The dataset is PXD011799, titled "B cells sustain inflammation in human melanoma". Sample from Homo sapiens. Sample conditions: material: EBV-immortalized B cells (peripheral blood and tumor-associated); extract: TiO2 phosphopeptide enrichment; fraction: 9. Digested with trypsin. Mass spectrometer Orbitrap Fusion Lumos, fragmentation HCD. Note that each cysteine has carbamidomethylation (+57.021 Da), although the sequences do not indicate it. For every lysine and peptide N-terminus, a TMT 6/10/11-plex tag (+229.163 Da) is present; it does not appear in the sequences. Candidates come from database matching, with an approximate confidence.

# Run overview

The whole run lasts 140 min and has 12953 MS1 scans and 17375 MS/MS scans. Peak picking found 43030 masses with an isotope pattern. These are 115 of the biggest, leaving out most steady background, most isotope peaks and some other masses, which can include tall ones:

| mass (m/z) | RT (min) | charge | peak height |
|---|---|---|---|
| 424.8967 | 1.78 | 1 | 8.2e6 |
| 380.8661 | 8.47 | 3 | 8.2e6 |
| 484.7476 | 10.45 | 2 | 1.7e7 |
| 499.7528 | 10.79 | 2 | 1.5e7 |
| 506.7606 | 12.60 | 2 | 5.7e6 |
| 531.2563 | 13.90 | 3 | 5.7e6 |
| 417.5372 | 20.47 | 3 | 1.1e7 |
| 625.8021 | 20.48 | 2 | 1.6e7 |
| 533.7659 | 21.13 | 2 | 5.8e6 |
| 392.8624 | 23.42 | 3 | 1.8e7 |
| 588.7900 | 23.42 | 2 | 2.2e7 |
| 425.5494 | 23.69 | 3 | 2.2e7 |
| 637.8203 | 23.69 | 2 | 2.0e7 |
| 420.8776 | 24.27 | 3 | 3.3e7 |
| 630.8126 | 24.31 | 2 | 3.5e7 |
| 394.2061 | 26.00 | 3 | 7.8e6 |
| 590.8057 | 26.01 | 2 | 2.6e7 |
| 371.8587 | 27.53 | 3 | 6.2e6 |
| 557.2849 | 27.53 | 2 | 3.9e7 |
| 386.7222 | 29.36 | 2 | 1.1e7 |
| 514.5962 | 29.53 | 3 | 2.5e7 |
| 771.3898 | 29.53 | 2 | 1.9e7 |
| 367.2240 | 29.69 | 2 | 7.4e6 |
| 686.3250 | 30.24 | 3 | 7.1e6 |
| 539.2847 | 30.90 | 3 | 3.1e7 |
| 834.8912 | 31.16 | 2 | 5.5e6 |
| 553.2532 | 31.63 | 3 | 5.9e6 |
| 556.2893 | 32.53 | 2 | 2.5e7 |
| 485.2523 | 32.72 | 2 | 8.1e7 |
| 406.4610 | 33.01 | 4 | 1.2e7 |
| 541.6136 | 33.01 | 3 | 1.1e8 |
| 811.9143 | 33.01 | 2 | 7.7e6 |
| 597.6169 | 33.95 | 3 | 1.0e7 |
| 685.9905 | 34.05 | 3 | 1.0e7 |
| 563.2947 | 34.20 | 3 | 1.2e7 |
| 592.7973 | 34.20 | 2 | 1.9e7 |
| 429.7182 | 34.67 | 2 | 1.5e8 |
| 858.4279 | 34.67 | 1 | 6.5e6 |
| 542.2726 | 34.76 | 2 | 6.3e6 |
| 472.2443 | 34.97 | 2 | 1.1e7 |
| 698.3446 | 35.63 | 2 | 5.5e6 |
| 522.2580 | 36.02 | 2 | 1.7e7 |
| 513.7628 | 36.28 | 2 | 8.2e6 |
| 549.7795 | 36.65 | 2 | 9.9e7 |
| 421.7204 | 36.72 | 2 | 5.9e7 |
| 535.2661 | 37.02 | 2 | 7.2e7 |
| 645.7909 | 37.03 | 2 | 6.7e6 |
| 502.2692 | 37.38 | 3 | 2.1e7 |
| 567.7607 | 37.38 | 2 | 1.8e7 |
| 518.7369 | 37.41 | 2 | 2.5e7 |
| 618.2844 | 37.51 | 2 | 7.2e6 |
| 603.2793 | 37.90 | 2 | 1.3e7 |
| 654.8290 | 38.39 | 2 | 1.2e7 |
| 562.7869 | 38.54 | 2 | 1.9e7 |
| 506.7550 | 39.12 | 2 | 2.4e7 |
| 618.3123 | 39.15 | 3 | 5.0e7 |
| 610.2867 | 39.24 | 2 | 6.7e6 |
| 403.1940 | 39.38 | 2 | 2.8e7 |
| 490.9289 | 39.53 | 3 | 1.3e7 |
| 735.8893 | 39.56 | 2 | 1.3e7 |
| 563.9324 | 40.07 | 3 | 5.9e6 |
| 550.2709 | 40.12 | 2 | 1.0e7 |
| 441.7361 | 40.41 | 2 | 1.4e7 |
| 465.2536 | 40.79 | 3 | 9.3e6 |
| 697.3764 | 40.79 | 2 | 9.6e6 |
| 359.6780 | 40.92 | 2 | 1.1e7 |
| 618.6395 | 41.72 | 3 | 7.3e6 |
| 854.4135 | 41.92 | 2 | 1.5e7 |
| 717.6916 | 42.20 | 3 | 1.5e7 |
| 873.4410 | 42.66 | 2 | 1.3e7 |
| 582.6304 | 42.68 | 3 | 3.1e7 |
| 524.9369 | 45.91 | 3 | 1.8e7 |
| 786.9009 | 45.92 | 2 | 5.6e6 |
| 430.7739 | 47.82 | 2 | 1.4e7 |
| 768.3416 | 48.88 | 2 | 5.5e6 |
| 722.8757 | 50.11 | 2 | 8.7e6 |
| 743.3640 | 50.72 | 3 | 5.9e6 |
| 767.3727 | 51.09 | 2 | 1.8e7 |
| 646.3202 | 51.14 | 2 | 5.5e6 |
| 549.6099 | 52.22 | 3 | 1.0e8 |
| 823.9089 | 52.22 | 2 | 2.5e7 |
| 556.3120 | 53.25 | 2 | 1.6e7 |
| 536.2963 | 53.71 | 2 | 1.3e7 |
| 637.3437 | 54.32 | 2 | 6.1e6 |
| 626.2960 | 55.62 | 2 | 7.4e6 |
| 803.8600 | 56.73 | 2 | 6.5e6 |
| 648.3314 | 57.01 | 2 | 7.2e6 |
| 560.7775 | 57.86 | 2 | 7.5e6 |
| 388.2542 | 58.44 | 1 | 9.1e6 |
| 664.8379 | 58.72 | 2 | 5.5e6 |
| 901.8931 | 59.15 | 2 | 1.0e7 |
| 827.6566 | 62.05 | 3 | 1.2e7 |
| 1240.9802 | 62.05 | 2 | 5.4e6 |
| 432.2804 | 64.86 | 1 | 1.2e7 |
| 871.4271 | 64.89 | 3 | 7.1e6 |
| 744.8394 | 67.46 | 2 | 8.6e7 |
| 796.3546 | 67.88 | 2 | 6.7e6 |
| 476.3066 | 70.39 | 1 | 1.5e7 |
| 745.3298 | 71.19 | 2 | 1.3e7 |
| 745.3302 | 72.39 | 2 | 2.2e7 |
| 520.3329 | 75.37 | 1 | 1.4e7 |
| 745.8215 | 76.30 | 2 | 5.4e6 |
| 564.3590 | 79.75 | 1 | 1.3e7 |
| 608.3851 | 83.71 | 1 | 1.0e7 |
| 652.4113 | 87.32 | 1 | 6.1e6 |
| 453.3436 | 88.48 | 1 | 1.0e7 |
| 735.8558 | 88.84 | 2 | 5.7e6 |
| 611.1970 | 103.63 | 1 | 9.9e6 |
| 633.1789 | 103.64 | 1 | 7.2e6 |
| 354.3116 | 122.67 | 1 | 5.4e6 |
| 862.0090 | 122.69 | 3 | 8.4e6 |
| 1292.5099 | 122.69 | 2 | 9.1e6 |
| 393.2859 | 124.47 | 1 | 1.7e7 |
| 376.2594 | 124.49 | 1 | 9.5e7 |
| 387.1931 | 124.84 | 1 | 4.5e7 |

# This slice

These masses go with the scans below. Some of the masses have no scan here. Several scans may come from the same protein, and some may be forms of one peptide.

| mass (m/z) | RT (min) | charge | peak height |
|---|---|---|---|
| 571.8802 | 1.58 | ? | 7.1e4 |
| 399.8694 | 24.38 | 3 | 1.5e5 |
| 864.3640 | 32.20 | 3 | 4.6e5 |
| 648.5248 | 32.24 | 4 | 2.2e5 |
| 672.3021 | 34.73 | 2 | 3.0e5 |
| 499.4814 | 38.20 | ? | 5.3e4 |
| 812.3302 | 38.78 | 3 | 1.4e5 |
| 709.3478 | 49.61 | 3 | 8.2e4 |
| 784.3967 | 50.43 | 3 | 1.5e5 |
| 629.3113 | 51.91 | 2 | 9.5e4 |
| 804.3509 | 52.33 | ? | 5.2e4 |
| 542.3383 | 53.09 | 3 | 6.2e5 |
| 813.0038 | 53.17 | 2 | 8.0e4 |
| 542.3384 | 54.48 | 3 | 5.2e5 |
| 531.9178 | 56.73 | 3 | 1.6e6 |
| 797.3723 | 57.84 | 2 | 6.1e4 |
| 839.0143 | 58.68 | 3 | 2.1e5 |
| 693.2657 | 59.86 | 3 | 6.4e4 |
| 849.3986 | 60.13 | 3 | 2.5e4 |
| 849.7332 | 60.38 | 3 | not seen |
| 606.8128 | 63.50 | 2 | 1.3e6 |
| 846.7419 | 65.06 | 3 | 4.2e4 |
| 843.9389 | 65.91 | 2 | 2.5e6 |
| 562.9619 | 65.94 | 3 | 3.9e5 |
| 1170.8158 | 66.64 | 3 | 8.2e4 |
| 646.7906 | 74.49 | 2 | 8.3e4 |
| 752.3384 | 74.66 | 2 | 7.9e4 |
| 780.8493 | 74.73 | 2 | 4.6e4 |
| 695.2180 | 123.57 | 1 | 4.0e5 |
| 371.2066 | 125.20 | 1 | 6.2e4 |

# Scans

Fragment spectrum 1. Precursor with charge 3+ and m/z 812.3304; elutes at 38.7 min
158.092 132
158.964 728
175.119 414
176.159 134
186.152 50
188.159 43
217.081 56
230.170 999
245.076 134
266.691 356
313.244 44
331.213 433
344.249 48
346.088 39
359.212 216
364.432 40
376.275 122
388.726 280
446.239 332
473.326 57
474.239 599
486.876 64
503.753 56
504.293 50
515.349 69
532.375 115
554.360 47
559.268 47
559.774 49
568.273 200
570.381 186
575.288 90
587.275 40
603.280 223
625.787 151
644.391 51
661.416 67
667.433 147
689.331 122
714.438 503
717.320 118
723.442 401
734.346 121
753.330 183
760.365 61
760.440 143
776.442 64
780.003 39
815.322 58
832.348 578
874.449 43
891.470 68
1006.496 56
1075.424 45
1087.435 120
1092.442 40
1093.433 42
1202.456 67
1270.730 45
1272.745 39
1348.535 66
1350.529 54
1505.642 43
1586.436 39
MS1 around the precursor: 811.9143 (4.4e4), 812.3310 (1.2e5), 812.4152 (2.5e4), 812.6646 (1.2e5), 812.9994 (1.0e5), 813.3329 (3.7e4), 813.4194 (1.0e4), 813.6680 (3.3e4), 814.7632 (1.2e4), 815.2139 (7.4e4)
Proposed peptide: EDENDAS[+79.9663]DDEDDDEKR 99%
Fragment ions: 175.12 (y1), 532.38 (y2), 266.69 (y2++), 661.42 (y3), 331.21 (y3++), 776.44 (y4), 388.73 (y4++), 891.47 (y5), 446.24 (y5++), 1006.50 (y6), 503.75 (y6++), 568.27 (y7++), 625.79 (y8++), 359.21 (b1), 474.24 (b2), 603.28 (b3), 717.32 (b4), 832.35 (b5), 158.09 (y1-NH3), 515.35 (y2-NH3), 644.39 (y3-NH3), 874.45 (y5-NH3), 559.27 (y7-H2O++), 1505.64 (y11-H3PO4), 753.33 (y11-H3PO4++), 815.32 (b5-NH3), 1087.44 (b8-H3PO4), 1202.46 (b9-H3PO4), 575.29 (a3), 689.33 (a4), 217.08 (internal DE-CO), 245.08 (internal DE), 346.09 (internal DDD), 230.17 (tag ion), 559.77 (y7-H2O++ 13C)

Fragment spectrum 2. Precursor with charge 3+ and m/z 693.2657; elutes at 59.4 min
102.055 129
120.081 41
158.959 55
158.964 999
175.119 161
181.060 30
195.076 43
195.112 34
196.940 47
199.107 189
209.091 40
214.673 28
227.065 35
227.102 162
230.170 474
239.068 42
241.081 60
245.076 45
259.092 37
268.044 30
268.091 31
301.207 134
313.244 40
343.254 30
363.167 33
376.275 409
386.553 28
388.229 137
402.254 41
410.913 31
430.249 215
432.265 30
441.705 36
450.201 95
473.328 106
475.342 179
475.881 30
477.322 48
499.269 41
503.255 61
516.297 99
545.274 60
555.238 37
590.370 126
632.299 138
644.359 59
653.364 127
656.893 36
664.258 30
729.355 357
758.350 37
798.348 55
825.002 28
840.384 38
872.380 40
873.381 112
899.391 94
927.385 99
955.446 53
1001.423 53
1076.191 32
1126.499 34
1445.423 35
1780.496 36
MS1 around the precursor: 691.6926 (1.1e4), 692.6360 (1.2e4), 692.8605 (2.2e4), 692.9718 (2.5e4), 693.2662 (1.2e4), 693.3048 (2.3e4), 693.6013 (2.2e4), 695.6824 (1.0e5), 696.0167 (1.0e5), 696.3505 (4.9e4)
Proposed peptide: AEDS[+79.9663]DS[+79.9663]EPEPEDNVR 99%
Fragment ions: 175.12 (y1), 388.23 (y3), 503.26 (y4), 632.30 (y5), 729.36 (y6), 955.45 (y8), 301.21 (b1), 430.25 (b2), 545.27 (b3), 840.38 (y7-H2O), 402.25 (a2), 555.24 (internal PEDNV), 102.06 (imm(E)), 230.17 (tag ion)

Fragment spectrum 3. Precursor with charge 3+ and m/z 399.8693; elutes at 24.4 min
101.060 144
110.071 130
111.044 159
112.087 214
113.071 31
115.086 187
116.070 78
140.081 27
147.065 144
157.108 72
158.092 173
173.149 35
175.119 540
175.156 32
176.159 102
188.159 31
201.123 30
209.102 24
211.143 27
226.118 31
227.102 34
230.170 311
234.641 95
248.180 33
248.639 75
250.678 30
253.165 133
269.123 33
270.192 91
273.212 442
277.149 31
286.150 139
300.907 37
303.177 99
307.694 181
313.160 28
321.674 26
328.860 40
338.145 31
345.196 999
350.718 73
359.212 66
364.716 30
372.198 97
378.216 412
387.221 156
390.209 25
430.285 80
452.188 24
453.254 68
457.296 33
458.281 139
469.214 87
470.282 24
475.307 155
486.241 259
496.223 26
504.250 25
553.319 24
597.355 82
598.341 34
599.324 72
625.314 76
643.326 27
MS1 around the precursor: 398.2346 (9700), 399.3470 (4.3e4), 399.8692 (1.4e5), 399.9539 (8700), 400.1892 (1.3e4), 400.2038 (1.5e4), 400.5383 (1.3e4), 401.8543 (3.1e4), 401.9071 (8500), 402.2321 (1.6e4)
Proposed peptide: DLRNS[+79.9663]QR 99%
Fragment ions: 175.12 (y1), 303.18 (y2), 345.20 (b1), 458.28 (b2), 307.69 (b3++), 364.72 (b4++), 157.11 (y1-H2O), 158.09 (y1-NH3), 286.15 (y2-NH3), 372.20 (y3-H3PO4), 486.24 (y4-H3PO4), 321.67 (y5-H3PO4++), 378.22 (y6-H3PO4++), 597.36 (b3-NH3), 430.29 (a2), 270.19 (internal LR), 112.09 (imm(R-NH3)), 230.17 (tag ion)

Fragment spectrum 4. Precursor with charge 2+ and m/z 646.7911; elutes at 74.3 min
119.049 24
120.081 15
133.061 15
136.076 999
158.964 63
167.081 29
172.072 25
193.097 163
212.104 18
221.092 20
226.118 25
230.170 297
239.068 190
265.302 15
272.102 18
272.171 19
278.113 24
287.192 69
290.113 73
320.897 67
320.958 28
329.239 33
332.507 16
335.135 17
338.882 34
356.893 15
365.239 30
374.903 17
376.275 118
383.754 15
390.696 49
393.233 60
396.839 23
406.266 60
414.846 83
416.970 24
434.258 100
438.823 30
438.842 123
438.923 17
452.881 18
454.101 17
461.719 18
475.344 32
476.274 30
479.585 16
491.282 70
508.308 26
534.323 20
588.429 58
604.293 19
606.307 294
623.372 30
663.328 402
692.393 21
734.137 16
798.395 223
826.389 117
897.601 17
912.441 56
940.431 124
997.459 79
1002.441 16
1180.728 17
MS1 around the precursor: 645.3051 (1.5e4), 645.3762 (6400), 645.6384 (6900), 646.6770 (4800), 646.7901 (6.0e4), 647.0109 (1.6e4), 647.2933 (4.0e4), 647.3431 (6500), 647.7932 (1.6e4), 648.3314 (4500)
Proposed peptide: GFGDGYNGYGG 99%
Fragment ions: 133.06 (y2), 287.19 (b1), 434.26 (b2), 491.28 (b3), 606.31 (b4), 663.33 (b5), 826.39 (b6), 940.43 (b7), 997.46 (b8), 278.11 (y3-H2O), 335.14 (y4-H2O), 406.27 (a2), 798.40 (a6), 912.44 (a7), 172.07 (internal NG), 193.10 (internal GY-CO), 221.09 (internal GY), 120.08 (imm(F)), 136.08 (imm(Y)), 230.17 (tag ion)

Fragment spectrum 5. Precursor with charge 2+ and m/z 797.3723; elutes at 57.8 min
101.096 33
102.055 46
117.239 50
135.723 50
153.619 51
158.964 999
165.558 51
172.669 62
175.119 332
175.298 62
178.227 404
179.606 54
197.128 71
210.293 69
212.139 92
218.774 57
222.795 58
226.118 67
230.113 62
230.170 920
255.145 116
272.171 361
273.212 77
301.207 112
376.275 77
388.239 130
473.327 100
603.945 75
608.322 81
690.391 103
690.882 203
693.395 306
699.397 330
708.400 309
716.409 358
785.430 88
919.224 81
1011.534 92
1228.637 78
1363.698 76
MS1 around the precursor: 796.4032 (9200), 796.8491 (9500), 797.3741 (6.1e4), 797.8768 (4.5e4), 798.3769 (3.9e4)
Proposed peptide: ASS[+79.9663]RS[+79.9663]PVFTPR 85%; ASS[+79.9663]RSPVFT[+79.9663]PR 5%; AS[+79.9663]SRS[+79.9663]PVFTPR 5%
Positional isomers that this scan does not fully resolve.
Fragment ions for the first candidate: 175.12 (y1), 272.17 (y2), 716.41 (y6), 301.21 (b1), 388.24 (b2), 255.15 (y2-NH3), 785.43 (y7-H3PO4), 273.21 (a1), 230.17 (tag ion)

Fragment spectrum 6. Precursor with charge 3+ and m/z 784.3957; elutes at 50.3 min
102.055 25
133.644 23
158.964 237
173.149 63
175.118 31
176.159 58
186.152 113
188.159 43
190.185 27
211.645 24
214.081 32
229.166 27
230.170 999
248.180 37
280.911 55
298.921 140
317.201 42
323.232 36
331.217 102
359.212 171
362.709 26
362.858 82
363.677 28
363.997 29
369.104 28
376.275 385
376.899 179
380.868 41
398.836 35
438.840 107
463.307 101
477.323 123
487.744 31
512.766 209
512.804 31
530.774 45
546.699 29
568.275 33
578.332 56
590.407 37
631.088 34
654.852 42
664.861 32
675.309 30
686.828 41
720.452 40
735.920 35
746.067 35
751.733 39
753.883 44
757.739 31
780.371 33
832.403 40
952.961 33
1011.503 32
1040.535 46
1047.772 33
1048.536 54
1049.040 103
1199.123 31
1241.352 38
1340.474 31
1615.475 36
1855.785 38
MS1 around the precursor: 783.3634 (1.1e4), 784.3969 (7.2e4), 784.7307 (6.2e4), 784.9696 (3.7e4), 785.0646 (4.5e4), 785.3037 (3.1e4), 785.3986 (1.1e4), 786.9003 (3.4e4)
Proposed peptide: none found

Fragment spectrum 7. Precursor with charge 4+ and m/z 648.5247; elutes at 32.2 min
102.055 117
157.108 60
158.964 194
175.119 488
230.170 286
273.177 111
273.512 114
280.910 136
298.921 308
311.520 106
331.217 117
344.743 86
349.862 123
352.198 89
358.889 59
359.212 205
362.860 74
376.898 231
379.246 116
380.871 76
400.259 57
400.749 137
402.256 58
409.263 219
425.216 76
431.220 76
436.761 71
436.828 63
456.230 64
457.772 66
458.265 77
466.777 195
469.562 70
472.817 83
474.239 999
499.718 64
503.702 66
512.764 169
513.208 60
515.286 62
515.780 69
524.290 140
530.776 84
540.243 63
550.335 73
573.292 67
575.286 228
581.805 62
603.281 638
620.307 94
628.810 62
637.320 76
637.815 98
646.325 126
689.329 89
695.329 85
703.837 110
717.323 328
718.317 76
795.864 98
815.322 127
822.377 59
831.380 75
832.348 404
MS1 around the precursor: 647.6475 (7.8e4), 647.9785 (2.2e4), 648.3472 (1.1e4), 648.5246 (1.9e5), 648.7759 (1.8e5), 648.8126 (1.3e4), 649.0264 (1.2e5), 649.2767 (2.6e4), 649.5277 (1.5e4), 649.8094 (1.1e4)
Relative to scan 1, this peptide measures about 156.10 Da heavier. Recurring here: that scan's b1, b2, b3, b4, b5 and y1. Shifted by that mass, divided by the ion's charge: scan 1's y2++ to 344.74 (y3++ here), y3++ to 409.26 (y4++ here), y4++ to 466.78 (y5++ here), y5++ to 524.29 (y6++ here), y6++ to 581.81 (y7++ here).
Proposed peptide: EDENDAS[+79.9663]DDEDDDEKRR 99%
Fragment ions: 175.12 (y1), 331.22 (y2), 344.74 (y3++), 409.26 (y4++), 273.18 (y4+++), 466.78 (y5++), 311.52 (y5+++), 524.29 (y6++), 349.86 (y6+++), 581.81 (y7++), 646.33 (y8++), 431.22 (y8+++), 703.84 (y9++), 469.56 (y9+++), 359.21 (b1), 474.24 (b2), 603.28 (b3), 717.32 (b4), 832.35 (b5), 157.11 (y1-H2O), 400.26 (y4-H2O++), 400.75 (y4-NH3++), 457.77 (y5-H2O++), 458.27 (y5-NH3++), 515.29 (y6-H2O++), 515.78 (y6-NH3++), 573.29 (y7-NH3++), 637.32 (y8-H2O++), 637.82 (y8-NH3++), 695.33 (y9-NH3++), 795.86 (y11-H3PO4++), 831.38 (y12-H3PO4++), 456.23 (b2-H2O), 815.32 (b5-NH3), 575.29 (a3), 689.33 (a4), 102.06 (imm(E)), 230.17 (tag ion), 273.51 (y4+++ 13C)

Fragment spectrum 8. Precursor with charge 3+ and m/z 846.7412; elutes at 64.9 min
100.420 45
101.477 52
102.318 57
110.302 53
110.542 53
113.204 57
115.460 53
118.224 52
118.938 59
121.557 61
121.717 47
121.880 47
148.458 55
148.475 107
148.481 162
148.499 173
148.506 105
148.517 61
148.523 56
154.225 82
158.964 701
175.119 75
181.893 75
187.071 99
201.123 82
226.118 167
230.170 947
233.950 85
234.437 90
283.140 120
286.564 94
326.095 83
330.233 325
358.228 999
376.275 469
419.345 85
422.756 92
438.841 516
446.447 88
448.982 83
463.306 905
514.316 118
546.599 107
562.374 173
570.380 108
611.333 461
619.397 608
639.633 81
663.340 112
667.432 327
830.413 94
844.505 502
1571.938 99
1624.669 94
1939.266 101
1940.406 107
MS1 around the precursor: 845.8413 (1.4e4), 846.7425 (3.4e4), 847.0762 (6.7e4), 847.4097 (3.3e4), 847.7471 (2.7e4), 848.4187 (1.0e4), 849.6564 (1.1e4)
Proposed peptide: QPSS[+79.9663]PSGEGDGGELSPQGVSK 65%; QPS[+79.9663]SPSGEGDGGELSPQGVSK 15%; another sequence or form 20%
Positional isomers that this scan does not fully resolve.
Fragment ions for the first candidate: 376.28 (y1), 463.31 (y2), 562.37 (y3), 619.40 (y4), 844.51 (y6), 422.76 (y6++), 358.23 (b1), 611.33 (b4-H3PO4), 330.23 (a1), 514.32 (a3), 187.07 (internal GE), 201.12 (internal LS), 226.12 (internal PQ), 283.14 (internal PQG), 230.17 (tag ion)

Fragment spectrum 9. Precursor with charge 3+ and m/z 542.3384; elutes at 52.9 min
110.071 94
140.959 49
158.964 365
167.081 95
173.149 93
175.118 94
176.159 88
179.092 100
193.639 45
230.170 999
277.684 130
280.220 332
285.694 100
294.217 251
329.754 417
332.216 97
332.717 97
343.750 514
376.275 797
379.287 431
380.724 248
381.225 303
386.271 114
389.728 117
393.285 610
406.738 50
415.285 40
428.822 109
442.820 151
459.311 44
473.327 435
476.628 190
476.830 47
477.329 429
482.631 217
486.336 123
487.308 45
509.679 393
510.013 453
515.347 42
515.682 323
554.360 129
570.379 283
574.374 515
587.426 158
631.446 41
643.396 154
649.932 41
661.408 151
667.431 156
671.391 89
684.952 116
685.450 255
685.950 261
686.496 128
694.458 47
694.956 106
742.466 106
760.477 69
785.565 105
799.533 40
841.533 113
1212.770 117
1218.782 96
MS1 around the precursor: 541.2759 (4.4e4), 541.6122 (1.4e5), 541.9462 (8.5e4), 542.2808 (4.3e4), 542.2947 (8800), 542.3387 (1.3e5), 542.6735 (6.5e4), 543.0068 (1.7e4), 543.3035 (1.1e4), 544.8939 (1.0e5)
Proposed peptide: KVVVS[+79.9663]PTK 98%
Fragment ions: 376.28 (y1), 574.37 (y3), 587.43 (b1), 294.22 (b1++), 686.50 (b2), 343.75 (b2++), 785.57 (b3), 393.29 (b3++), 442.82 (b4++), 459.31 (y2-H2O), 643.40 (y4-H3PO4), 742.47 (y5-H3PO4), 841.53 (y6-H3PO4), 509.68 (precursor-H3PO4+++), 230.17 (tag ion), 510.01 (precursor-H3PO4+++ 13C)

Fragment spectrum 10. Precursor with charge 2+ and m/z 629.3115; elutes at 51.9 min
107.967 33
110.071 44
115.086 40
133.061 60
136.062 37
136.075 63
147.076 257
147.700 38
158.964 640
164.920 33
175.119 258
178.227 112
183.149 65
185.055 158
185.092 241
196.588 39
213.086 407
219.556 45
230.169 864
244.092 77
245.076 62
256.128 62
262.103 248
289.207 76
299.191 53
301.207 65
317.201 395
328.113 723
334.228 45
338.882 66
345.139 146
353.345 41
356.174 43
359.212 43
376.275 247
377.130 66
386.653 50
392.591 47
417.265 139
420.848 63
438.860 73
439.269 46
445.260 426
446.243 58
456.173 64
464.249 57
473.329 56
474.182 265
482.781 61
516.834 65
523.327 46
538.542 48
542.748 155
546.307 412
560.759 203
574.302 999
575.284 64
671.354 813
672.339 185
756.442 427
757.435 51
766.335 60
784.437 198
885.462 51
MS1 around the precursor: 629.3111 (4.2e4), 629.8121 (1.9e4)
Proposed peptide: SQEPIPDDQ 99%
Fragment ions: 147.08 (y1), 262.10 (y2), 377.13 (y3), 474.18 (y4), 317.20 (b1), 445.26 (b2), 574.30 (b3), 671.35 (b4), 784.44 (b5), 244.09 (y2-H2O), 245.08 (y2-NH3), 456.17 (y4-H2O), 289.21 (a1), 417.27 (a2), 546.31 (a3), 756.44 (a5), 185.09 (internal PD-CO), 213.09 (internal PD), 328.11 (internal PDD), 230.17 (tag ion)

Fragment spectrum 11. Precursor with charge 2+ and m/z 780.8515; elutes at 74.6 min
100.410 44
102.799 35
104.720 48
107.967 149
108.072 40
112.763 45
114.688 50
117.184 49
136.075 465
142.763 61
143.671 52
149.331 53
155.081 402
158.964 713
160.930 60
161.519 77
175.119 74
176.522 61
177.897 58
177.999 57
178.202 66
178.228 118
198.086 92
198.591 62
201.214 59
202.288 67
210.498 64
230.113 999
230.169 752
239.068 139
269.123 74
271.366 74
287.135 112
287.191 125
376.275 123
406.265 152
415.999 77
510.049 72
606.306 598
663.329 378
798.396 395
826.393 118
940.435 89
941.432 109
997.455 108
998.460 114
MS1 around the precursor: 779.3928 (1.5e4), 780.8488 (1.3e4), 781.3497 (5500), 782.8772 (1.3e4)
Relative to scan 4, this peptide measures about 268.12 Da heavier. Shared peaks include that scan's b1, b4, b5, b6, b7 and b8.
Proposed peptide: GFGDGYNGYGGGPGG 99%
Fragment ions: 230.11 (y3), 287.14 (y4), 287.19 (b1), 606.31 (b4), 663.33 (b5), 826.39 (b6), 940.44 (b7), 997.46 (b8), 269.12 (y4-H2O), 406.27 (a2), 798.40 (a6), 155.08 (internal GP), 136.08 (imm(Y)), 230.17 (tag ion), 998.46 (b8 13C)

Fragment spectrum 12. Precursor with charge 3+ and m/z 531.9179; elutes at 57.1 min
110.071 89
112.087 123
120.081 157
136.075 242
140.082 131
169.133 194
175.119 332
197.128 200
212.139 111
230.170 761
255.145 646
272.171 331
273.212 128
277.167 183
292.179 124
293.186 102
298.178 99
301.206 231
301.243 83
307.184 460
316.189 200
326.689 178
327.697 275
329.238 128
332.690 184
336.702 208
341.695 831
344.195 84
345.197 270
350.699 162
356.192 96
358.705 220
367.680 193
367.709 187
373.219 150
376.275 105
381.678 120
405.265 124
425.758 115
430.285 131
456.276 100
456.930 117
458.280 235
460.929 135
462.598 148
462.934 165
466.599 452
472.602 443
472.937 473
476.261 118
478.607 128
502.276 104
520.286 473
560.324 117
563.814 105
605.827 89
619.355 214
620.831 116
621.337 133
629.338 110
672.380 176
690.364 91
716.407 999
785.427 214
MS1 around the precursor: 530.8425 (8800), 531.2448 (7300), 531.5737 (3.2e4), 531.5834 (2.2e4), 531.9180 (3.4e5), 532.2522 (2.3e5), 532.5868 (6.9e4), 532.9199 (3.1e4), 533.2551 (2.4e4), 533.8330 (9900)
Same neutral mass as scan 5, in a different charge state. A modification may sit on another residue here, which would move the fragments between the two sites. The peaks in common include that scan's b1, y1, y2 and y6.
Proposed peptide: AS[+79.9663]SRS[+79.9663]PVFTPR 50%; ASS[+79.9663]RS[+79.9663]PVFTPR 45%
Positional isomers that this scan does not fully resolve.
Fragment ions for the first candidate: 175.12 (y1), 272.17 (y2), 373.22 (y3), 520.29 (y4), 619.36 (y5), 716.41 (y6), 358.71 (y6++), 301.21 (b1), 255.15 (y2-NH3), 356.19 (y3-NH3), 502.28 (y4-H2O), 785.43 (y7-H3PO4), 307.18 (b4-H3PO4++), 273.21 (a1), 344.20 (internal PVF), 112.09 (imm(R-NH3)), 120.08 (imm(F)), 230.17 (tag ion)

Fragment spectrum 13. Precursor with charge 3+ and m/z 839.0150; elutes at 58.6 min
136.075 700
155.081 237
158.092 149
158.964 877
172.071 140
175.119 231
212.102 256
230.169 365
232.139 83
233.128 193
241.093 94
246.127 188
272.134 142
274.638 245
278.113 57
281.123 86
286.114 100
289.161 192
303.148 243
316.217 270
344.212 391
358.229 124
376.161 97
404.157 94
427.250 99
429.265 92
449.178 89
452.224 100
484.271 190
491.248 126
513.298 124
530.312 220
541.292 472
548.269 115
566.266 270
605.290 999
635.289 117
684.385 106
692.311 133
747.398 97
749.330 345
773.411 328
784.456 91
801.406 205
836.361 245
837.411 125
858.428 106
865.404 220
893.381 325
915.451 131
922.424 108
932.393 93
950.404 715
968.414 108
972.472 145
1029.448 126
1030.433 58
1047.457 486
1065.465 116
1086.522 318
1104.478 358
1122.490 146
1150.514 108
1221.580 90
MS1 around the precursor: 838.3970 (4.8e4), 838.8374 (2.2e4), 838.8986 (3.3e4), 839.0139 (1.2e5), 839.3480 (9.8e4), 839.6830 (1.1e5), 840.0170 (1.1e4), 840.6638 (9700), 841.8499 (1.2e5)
Proposed peptide: NM[+15.9949]GGPYGGGNYGPGGSGGS[+79.9663]GGYGGR 99%
Fragment ions: 175.12 (y1), 232.14 (y2), 289.16 (y3), 452.22 (y4), 566.27 (y6), 344.21 (b1), 491.25 (b2), 548.27 (b3), 605.29 (b4), 865.40 (b6), 922.42 (b7), 1150.51 (b10), 158.09 (y1-NH3), 272.13 (y3-NH3), 635.29 (y7-H3PO4), 692.31 (y8-H3PO4), 749.33 (y9-H3PO4), 836.36 (y10-H3PO4), 893.38 (y11-H3PO4), 950.40 (y12-H3PO4), 1047.46 (y13-H3PO4), 1104.48 (y14-H3PO4), 427.25 (b2-CH4SO), 484.27 (b3-CH4SO), 541.29 (b4-CH4SO), 801.41 (b6-CH4SO), 858.43 (b7-CH4SO), 915.45 (b8-CH4SO), 972.47 (b9-CH4SO), 316.22 (a1), 837.41 (a6), 155.08 (internal GP), 172.07 (internal GN), 212.10 (internal GGP), 278.11 (internal NY), 286.11 (internal GGGN), 136.08 (imm(Y)), 230.17 (tag ion)

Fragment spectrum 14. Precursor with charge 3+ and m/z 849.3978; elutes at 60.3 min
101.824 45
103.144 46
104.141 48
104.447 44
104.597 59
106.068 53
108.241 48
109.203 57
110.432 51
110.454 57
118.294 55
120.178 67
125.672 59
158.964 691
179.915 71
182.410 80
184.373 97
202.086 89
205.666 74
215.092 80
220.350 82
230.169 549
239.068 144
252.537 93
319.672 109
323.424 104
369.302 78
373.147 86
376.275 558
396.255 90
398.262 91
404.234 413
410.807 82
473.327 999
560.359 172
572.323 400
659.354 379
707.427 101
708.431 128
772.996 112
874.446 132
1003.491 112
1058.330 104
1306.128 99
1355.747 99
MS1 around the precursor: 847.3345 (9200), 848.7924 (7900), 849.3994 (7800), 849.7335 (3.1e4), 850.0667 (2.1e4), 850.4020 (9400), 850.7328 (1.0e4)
Proposed peptide: SSPASSQEGS[+79.9663]PSGDQQFSPK 85%; SSPASSQEGSPS[+79.9663]GDQQFSPK 5%
Positional isomers that this scan does not fully resolve.
Fragment ions for the first candidate: 376.28 (y1), 473.33 (y2), 560.36 (y3), 707.43 (y4), 404.23 (b2), 572.32 (b4), 659.35 (b5), 874.45 (b7), 1003.49 (b8), 230.17 (tag ion)

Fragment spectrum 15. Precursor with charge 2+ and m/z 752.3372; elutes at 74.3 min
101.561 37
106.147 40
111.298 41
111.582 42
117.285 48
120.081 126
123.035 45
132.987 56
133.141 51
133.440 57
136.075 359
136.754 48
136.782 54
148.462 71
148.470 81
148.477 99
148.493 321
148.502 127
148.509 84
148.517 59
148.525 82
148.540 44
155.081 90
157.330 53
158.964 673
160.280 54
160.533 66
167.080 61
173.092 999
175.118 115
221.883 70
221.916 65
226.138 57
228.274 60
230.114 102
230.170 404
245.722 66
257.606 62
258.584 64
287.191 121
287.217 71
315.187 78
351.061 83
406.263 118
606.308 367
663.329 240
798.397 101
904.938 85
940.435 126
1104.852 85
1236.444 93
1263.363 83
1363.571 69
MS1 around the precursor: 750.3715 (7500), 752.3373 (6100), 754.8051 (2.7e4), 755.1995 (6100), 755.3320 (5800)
Relative to scan 11, the neutral mass is about 57.03 Da lighter. The peaks in common include that scan's b1, b4, b5 and b7. Shifted by that mass: that scan's y4 to 230.11 (y3 here).
Proposed peptide: GFGDGYNGYGGGPG 85%; another sequence or form 15%
Fragment ions: 173.09 (y2), 230.11 (y3), 287.19 (b1), 606.31 (b4), 663.33 (b5), 940.44 (b7), 155.08 (y2-H2O), 406.26 (a2), 120.08 (imm(F)), 136.08 (imm(Y)), 230.17 (tag ion)

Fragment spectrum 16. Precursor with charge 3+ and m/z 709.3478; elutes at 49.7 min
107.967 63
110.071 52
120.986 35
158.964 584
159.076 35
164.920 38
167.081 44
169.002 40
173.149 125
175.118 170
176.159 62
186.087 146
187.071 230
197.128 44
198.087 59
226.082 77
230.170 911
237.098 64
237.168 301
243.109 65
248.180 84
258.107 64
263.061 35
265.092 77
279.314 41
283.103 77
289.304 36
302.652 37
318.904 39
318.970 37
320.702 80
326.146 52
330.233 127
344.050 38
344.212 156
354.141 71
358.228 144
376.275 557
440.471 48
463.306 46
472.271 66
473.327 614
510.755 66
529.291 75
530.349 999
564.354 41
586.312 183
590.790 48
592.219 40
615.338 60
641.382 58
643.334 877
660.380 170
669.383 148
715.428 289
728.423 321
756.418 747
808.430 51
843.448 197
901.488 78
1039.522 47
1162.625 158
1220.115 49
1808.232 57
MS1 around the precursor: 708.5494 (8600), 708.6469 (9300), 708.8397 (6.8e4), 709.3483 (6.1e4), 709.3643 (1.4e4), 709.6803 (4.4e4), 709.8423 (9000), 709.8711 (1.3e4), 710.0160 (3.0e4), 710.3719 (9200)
Proposed peptide: NQGGGLSSS[+79.9663]GAGEGQGPK 50%; NQGGGLSS[+79.9663]SGAGEGQGPK 50%
Positional isomers that this scan does not fully resolve.
Fragment ions for the first candidate: 376.28 (y1), 473.33 (y2), 237.17 (y2++), 530.35 (y3), 715.43 (y5), 901.49 (y7), 344.21 (b1), 472.27 (b2), 529.29 (b3), 586.31 (b4), 643.33 (b5), 756.42 (b6), 843.45 (b7), 641.38 (y4-NH3), 615.34 (a5), 728.42 (a6), 159.08 (internal GE-CO), 186.09 (internal QG), 187.07 (internal GE), 243.11 (internal QGG), 258.11 (internal AGE), 230.17 (tag ion)

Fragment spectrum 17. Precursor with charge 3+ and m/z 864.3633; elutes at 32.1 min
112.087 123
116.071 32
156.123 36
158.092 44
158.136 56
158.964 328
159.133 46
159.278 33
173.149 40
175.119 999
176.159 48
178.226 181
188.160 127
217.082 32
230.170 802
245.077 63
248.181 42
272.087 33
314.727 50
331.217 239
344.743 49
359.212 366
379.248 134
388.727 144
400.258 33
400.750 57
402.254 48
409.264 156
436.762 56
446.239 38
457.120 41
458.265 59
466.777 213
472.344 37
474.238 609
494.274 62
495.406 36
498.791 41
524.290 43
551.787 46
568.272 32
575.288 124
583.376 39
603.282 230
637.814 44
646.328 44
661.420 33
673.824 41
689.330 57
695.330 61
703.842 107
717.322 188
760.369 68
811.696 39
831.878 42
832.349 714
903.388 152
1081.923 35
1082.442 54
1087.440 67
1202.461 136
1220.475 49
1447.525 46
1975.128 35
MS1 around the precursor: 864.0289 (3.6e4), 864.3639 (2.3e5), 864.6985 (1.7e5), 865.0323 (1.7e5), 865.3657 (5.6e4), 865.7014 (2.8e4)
The same neutral mass as scan 7, in a different charge state and at about the same time. The peaks in common include that scan's y1, y2, y3++, y4++, y5++, y6++, y8++ and y9++.
Proposed peptide: EDENDAS[+79.9663]DDEDDDEKRR 99%
Fragment ions: 175.12 (y1), 331.22 (y2), 344.74 (y3++), 409.26 (y4++), 466.78 (y5++), 524.29 (y6++), 646.33 (y8++), 703.84 (y9++), 359.21 (b1), 474.24 (b2), 603.28 (b3), 717.32 (b4), 832.35 (b5), 903.39 (b6), 158.09 (y1-NH3), 400.26 (y4-H2O++), 400.75 (y4-NH3++), 458.27 (y5-NH3++), 637.81 (y8-NH3++), 695.33 (y9-NH3++), 1087.44 (b8-H3PO4), 1202.46 (b9-H3PO4), 446.24 (a2), 575.29 (a3), 689.33 (a4), 217.08 (internal DE-CO), 245.08 (internal DE), 112.09 (imm(R-NH3)), 230.17 (tag ion)

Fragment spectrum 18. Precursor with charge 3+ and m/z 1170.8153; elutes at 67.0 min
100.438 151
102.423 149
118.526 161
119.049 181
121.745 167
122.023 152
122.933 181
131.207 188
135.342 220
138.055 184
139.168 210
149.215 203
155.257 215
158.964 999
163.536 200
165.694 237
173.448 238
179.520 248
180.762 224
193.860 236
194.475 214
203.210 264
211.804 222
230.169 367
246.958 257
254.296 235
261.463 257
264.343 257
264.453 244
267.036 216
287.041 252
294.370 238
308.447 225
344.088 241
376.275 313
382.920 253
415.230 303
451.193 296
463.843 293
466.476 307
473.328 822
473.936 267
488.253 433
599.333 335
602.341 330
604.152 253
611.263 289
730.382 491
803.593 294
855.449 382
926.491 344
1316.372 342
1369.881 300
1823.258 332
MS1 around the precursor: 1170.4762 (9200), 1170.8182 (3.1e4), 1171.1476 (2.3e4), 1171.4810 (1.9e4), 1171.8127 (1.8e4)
Proposed peptide: not identified

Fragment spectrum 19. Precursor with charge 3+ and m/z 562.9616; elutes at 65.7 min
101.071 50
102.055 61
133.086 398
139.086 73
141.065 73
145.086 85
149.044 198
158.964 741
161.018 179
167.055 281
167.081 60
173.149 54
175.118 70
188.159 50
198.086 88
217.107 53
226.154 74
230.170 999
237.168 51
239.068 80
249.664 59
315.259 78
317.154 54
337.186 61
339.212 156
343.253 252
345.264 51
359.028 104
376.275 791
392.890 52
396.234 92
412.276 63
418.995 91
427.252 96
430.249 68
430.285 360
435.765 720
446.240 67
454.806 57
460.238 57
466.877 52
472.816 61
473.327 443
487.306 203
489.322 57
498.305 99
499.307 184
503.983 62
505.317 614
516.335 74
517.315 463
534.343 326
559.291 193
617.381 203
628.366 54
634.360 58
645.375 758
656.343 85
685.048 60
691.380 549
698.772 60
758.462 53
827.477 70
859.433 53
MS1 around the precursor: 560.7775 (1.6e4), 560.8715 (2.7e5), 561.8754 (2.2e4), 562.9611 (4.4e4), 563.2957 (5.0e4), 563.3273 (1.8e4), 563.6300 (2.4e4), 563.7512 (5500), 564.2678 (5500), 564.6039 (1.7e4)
Proposed peptide: LSSQIS[+79.9663]AGEEK 99%
Fragment ions: 376.28 (y1), 505.32 (y2), 634.36 (y3), 691.38 (y4), 343.25 (b1), 430.29 (b2), 517.32 (b3), 645.38 (b4), 758.46 (b5), 487.31 (y2-H2O), 337.19 (y4-H2O++), 412.28 (b2-H2O), 499.31 (b3-H2O), 827.48 (b6-H3PO4), 315.26 (a1), 489.32 (a3), 617.38 (a4), 101.07 (imm(Q)), 102.06 (imm(E)), 230.17 (tag ion)

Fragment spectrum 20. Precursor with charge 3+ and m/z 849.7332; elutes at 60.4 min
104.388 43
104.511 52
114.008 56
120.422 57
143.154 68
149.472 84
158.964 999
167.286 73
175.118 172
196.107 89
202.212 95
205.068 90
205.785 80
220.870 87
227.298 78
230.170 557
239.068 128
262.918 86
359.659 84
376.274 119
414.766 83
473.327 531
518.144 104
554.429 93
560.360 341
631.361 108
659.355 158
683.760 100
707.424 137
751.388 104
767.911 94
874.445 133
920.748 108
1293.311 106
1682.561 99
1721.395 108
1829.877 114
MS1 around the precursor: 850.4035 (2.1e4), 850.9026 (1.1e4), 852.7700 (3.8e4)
Proposed peptide: SSPASSQEGS[+79.9663]PSGDQQFSPK with an M+1 precursor 75%; SSPASSQEGSPS[+79.9663]GDQQFSPK with an M+1 precursor 10%; another sequence or form 15%
Positional isomers that this scan does not fully resolve.
Fragment ions for the first candidate: 376.27 (y1), 473.33 (y2), 560.36 (y3), 707.42 (y4), 659.36 (b5), 874.45 (b7), 631.36 (a5), 230.17 (tag ion)

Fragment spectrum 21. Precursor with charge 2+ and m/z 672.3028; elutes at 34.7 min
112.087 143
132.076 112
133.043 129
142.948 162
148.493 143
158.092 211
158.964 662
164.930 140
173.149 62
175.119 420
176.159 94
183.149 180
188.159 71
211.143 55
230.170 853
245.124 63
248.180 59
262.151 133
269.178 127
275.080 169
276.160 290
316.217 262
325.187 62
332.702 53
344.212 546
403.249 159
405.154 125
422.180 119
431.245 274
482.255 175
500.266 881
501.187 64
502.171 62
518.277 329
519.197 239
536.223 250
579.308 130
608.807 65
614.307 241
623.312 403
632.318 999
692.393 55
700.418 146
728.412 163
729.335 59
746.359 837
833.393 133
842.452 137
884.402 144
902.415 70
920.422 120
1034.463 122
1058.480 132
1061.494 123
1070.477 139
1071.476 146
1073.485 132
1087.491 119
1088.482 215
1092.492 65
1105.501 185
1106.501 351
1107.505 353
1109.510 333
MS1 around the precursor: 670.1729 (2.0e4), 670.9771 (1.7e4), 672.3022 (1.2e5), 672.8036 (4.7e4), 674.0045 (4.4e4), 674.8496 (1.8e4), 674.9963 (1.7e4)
Proposed peptide: NSS[+79.9663]PINCSR 90%; NS[+79.9663]SPINCSR 5%
Positional isomers that this scan does not fully resolve.
Fragment ions for the first candidate: 175.12 (y1), 262.15 (y2), 422.18 (y3), 536.22 (y4), 746.36 (y6), 344.21 (b1), 431.25 (b2), 158.09 (y1-NH3), 245.12 (y2-NH3), 405.15 (y3-NH3), 519.20 (y4-NH3), 729.34 (y6-NH3), 902.42 (y8-H3PO4), 500.27 (b3-H3PO4), 316.22 (a1), 403.25 (a2), 623.31 (precursor-H3PO4++), 325.19 (internal PIN), 112.09 (imm(R-NH3)), 133.04 (imm(C(cam))), 230.17 (tag ion)

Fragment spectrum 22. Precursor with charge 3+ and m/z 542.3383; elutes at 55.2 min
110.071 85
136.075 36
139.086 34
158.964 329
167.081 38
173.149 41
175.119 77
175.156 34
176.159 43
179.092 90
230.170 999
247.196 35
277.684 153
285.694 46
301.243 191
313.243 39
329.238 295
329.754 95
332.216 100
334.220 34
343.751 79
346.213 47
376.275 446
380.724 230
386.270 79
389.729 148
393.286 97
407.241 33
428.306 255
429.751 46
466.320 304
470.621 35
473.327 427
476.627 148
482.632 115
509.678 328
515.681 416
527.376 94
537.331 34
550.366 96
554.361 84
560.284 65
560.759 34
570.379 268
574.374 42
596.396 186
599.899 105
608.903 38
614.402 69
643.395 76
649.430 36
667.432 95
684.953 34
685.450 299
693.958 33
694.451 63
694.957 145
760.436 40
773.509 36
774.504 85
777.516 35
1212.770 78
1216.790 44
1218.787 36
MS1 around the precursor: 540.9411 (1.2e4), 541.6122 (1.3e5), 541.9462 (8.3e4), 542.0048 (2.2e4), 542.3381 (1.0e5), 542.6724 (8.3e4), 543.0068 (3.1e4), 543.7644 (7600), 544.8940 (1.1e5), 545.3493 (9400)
Proposed peptide: VVVS[+79.9663]PTKK 95%
Fragment ions: 376.28 (y1), 466.32 (y4++), 329.24 (b1), 428.31 (b2), 527.38 (b3), 550.37 (y6-H3PO4++), 599.90 (y7-H3PO4++), 596.40 (b4-H3PO4), 301.24 (a1), 509.68 (precursor-H3PO4+++), 230.17 (tag ion)

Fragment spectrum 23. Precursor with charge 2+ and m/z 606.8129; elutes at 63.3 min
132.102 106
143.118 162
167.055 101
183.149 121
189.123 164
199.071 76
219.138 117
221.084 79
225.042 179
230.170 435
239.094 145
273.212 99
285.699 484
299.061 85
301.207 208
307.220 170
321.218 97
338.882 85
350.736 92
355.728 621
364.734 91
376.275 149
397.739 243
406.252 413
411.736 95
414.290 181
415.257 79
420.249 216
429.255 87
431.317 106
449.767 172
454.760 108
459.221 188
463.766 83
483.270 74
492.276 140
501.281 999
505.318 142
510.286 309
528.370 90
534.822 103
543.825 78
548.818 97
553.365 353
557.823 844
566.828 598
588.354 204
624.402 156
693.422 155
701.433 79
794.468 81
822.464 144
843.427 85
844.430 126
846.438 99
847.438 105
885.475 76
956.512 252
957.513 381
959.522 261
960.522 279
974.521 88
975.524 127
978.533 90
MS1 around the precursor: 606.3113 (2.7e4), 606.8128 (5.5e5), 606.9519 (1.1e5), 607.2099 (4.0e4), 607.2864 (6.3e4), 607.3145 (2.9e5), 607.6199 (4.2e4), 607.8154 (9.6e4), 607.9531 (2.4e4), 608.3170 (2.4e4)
Proposed peptide: ALRASES[+79.9663]GI 70%; ALRAS[+79.9663]ESGI 25%
Positional isomers that this scan does not fully resolve.
Fragment ions for the first candidate: 132.10 (y1), 189.12 (y2), 301.21 (b1), 414.29 (b2), 321.22 (b4++), 364.73 (b5++), 429.26 (b6++), 553.37 (b3-NH3), 624.40 (b4-NH3), 355.73 (b5-H2O++), 420.25 (b6-H2O++), 463.77 (b7-H3PO4++), 492.28 (b8-H3PO4++), 273.21 (a1), 557.82 (precursor-H3PO4++), 230.17 (tag ion)

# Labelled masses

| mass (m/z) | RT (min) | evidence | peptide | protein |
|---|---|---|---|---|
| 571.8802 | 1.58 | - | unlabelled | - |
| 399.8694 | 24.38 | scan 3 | DLRNS[+79.9663]QR | TASOR2 |
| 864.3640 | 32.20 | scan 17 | EDENDAS[+79.9663]DDEDDDEKRR | PAXBP1 |
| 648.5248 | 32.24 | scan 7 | EDENDAS[+79.9663]DDEDDDEKRR | PAXBP1 |
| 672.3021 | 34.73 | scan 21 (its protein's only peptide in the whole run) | NSS[+79.9663]PINCSR (site uncertain) | ELF2 (rests on one peptide) |
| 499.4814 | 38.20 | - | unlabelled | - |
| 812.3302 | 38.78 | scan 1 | EDENDAS[+79.9663]DDEDDDEKR | PAXBP1 |
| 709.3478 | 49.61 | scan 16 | NQGGGLSSS[+79.9663]GAGEGQGPK (site uncertain) | EPRS1 |
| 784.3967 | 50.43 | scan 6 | unlabelled | - |
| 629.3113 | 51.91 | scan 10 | SQEPIPDDQ | MTDH |
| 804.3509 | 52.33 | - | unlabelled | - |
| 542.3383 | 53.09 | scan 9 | KVVVS[+79.9663]PTK | NCL |
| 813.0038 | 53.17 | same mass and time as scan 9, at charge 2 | KVVVS[+79.9663]PTK | NCL |
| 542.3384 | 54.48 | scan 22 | VVVS[+79.9663]PTKK | NCL |
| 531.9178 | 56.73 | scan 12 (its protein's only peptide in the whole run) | AS[+79.9663]SRS[+79.9663]PVFTPR (site uncertain) | VAV2 (rests on one peptide) |
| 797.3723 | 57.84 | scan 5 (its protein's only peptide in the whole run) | ASS[+79.9663]RS[+79.9663]PVFTPR (site uncertain) | VAV2 (rests on one peptide) |
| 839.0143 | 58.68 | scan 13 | NM[+15.9949]GGPYGGGNYGPGGSGGS[+79.9663]GGYGGR | HNRNPA2B1 |
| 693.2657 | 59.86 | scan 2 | AEDS[+79.9663]DS[+79.9663]EPEPEDNVR | XRN2 |
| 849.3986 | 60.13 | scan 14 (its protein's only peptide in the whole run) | SSPASSQEGS[+79.9663]PSGDQQFSPK (site uncertain) | PAXIP1 (rests on one peptide) |
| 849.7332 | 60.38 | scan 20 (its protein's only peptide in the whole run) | SSPASSQEGS[+79.9663]PSGDQQFSPK with an M+1 precursor (site uncertain) | PAXIP1 (rests on one peptide) |
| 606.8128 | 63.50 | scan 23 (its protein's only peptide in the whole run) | ALRASES[+79.9663]GI (site uncertain) | ADGRE5 (rests on one peptide) |
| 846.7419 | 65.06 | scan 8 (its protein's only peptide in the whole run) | QPSS[+79.9663]PSGEGDGGELSPQGVSK (site uncertain) | RFTN1 (rests on one peptide) |
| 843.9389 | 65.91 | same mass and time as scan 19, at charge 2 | LSSQIS[+79.9663]AGEEK | MTDH |
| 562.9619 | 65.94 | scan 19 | LSSQIS[+79.9663]AGEEK | MTDH |
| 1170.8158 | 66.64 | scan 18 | unlabelled | - |
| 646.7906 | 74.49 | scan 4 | GFGDGYNGYGG | HNRNPA2B1 |
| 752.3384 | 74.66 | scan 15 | GFGDGYNGYGGGPG | HNRNPA2B1 |
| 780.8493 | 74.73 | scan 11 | GFGDGYNGYGGGPGG | HNRNPA2B1 |
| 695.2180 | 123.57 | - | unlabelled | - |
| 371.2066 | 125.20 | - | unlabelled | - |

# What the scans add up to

- Scans 1, 7 and 17: 2 peptides of PAX3- and PAX7-binding protein 1 (PAXBP1, Q9Y5B6). These scans cover residues 256-272 of its 917 residues.
- Scans 4, 11, 13 and 15: 4 peptides of Heterogeneous nuclear ribonucleoproteins A2/B1 (HNRNPA2B1, P22626). These scans cover residues 239-253 and 326-350 of its 353 residues.
- Scans 9 and 22: 2 peptides of Nucleolin (NCL, P19338). These scans cover residues 63-71 of its 710 residues.
- Scans 10 and 19: 2 peptides of Protein LYRIC (MTDH, Q86UE4). These scans cover residues 293-303 and 415-423 of its 582 residues.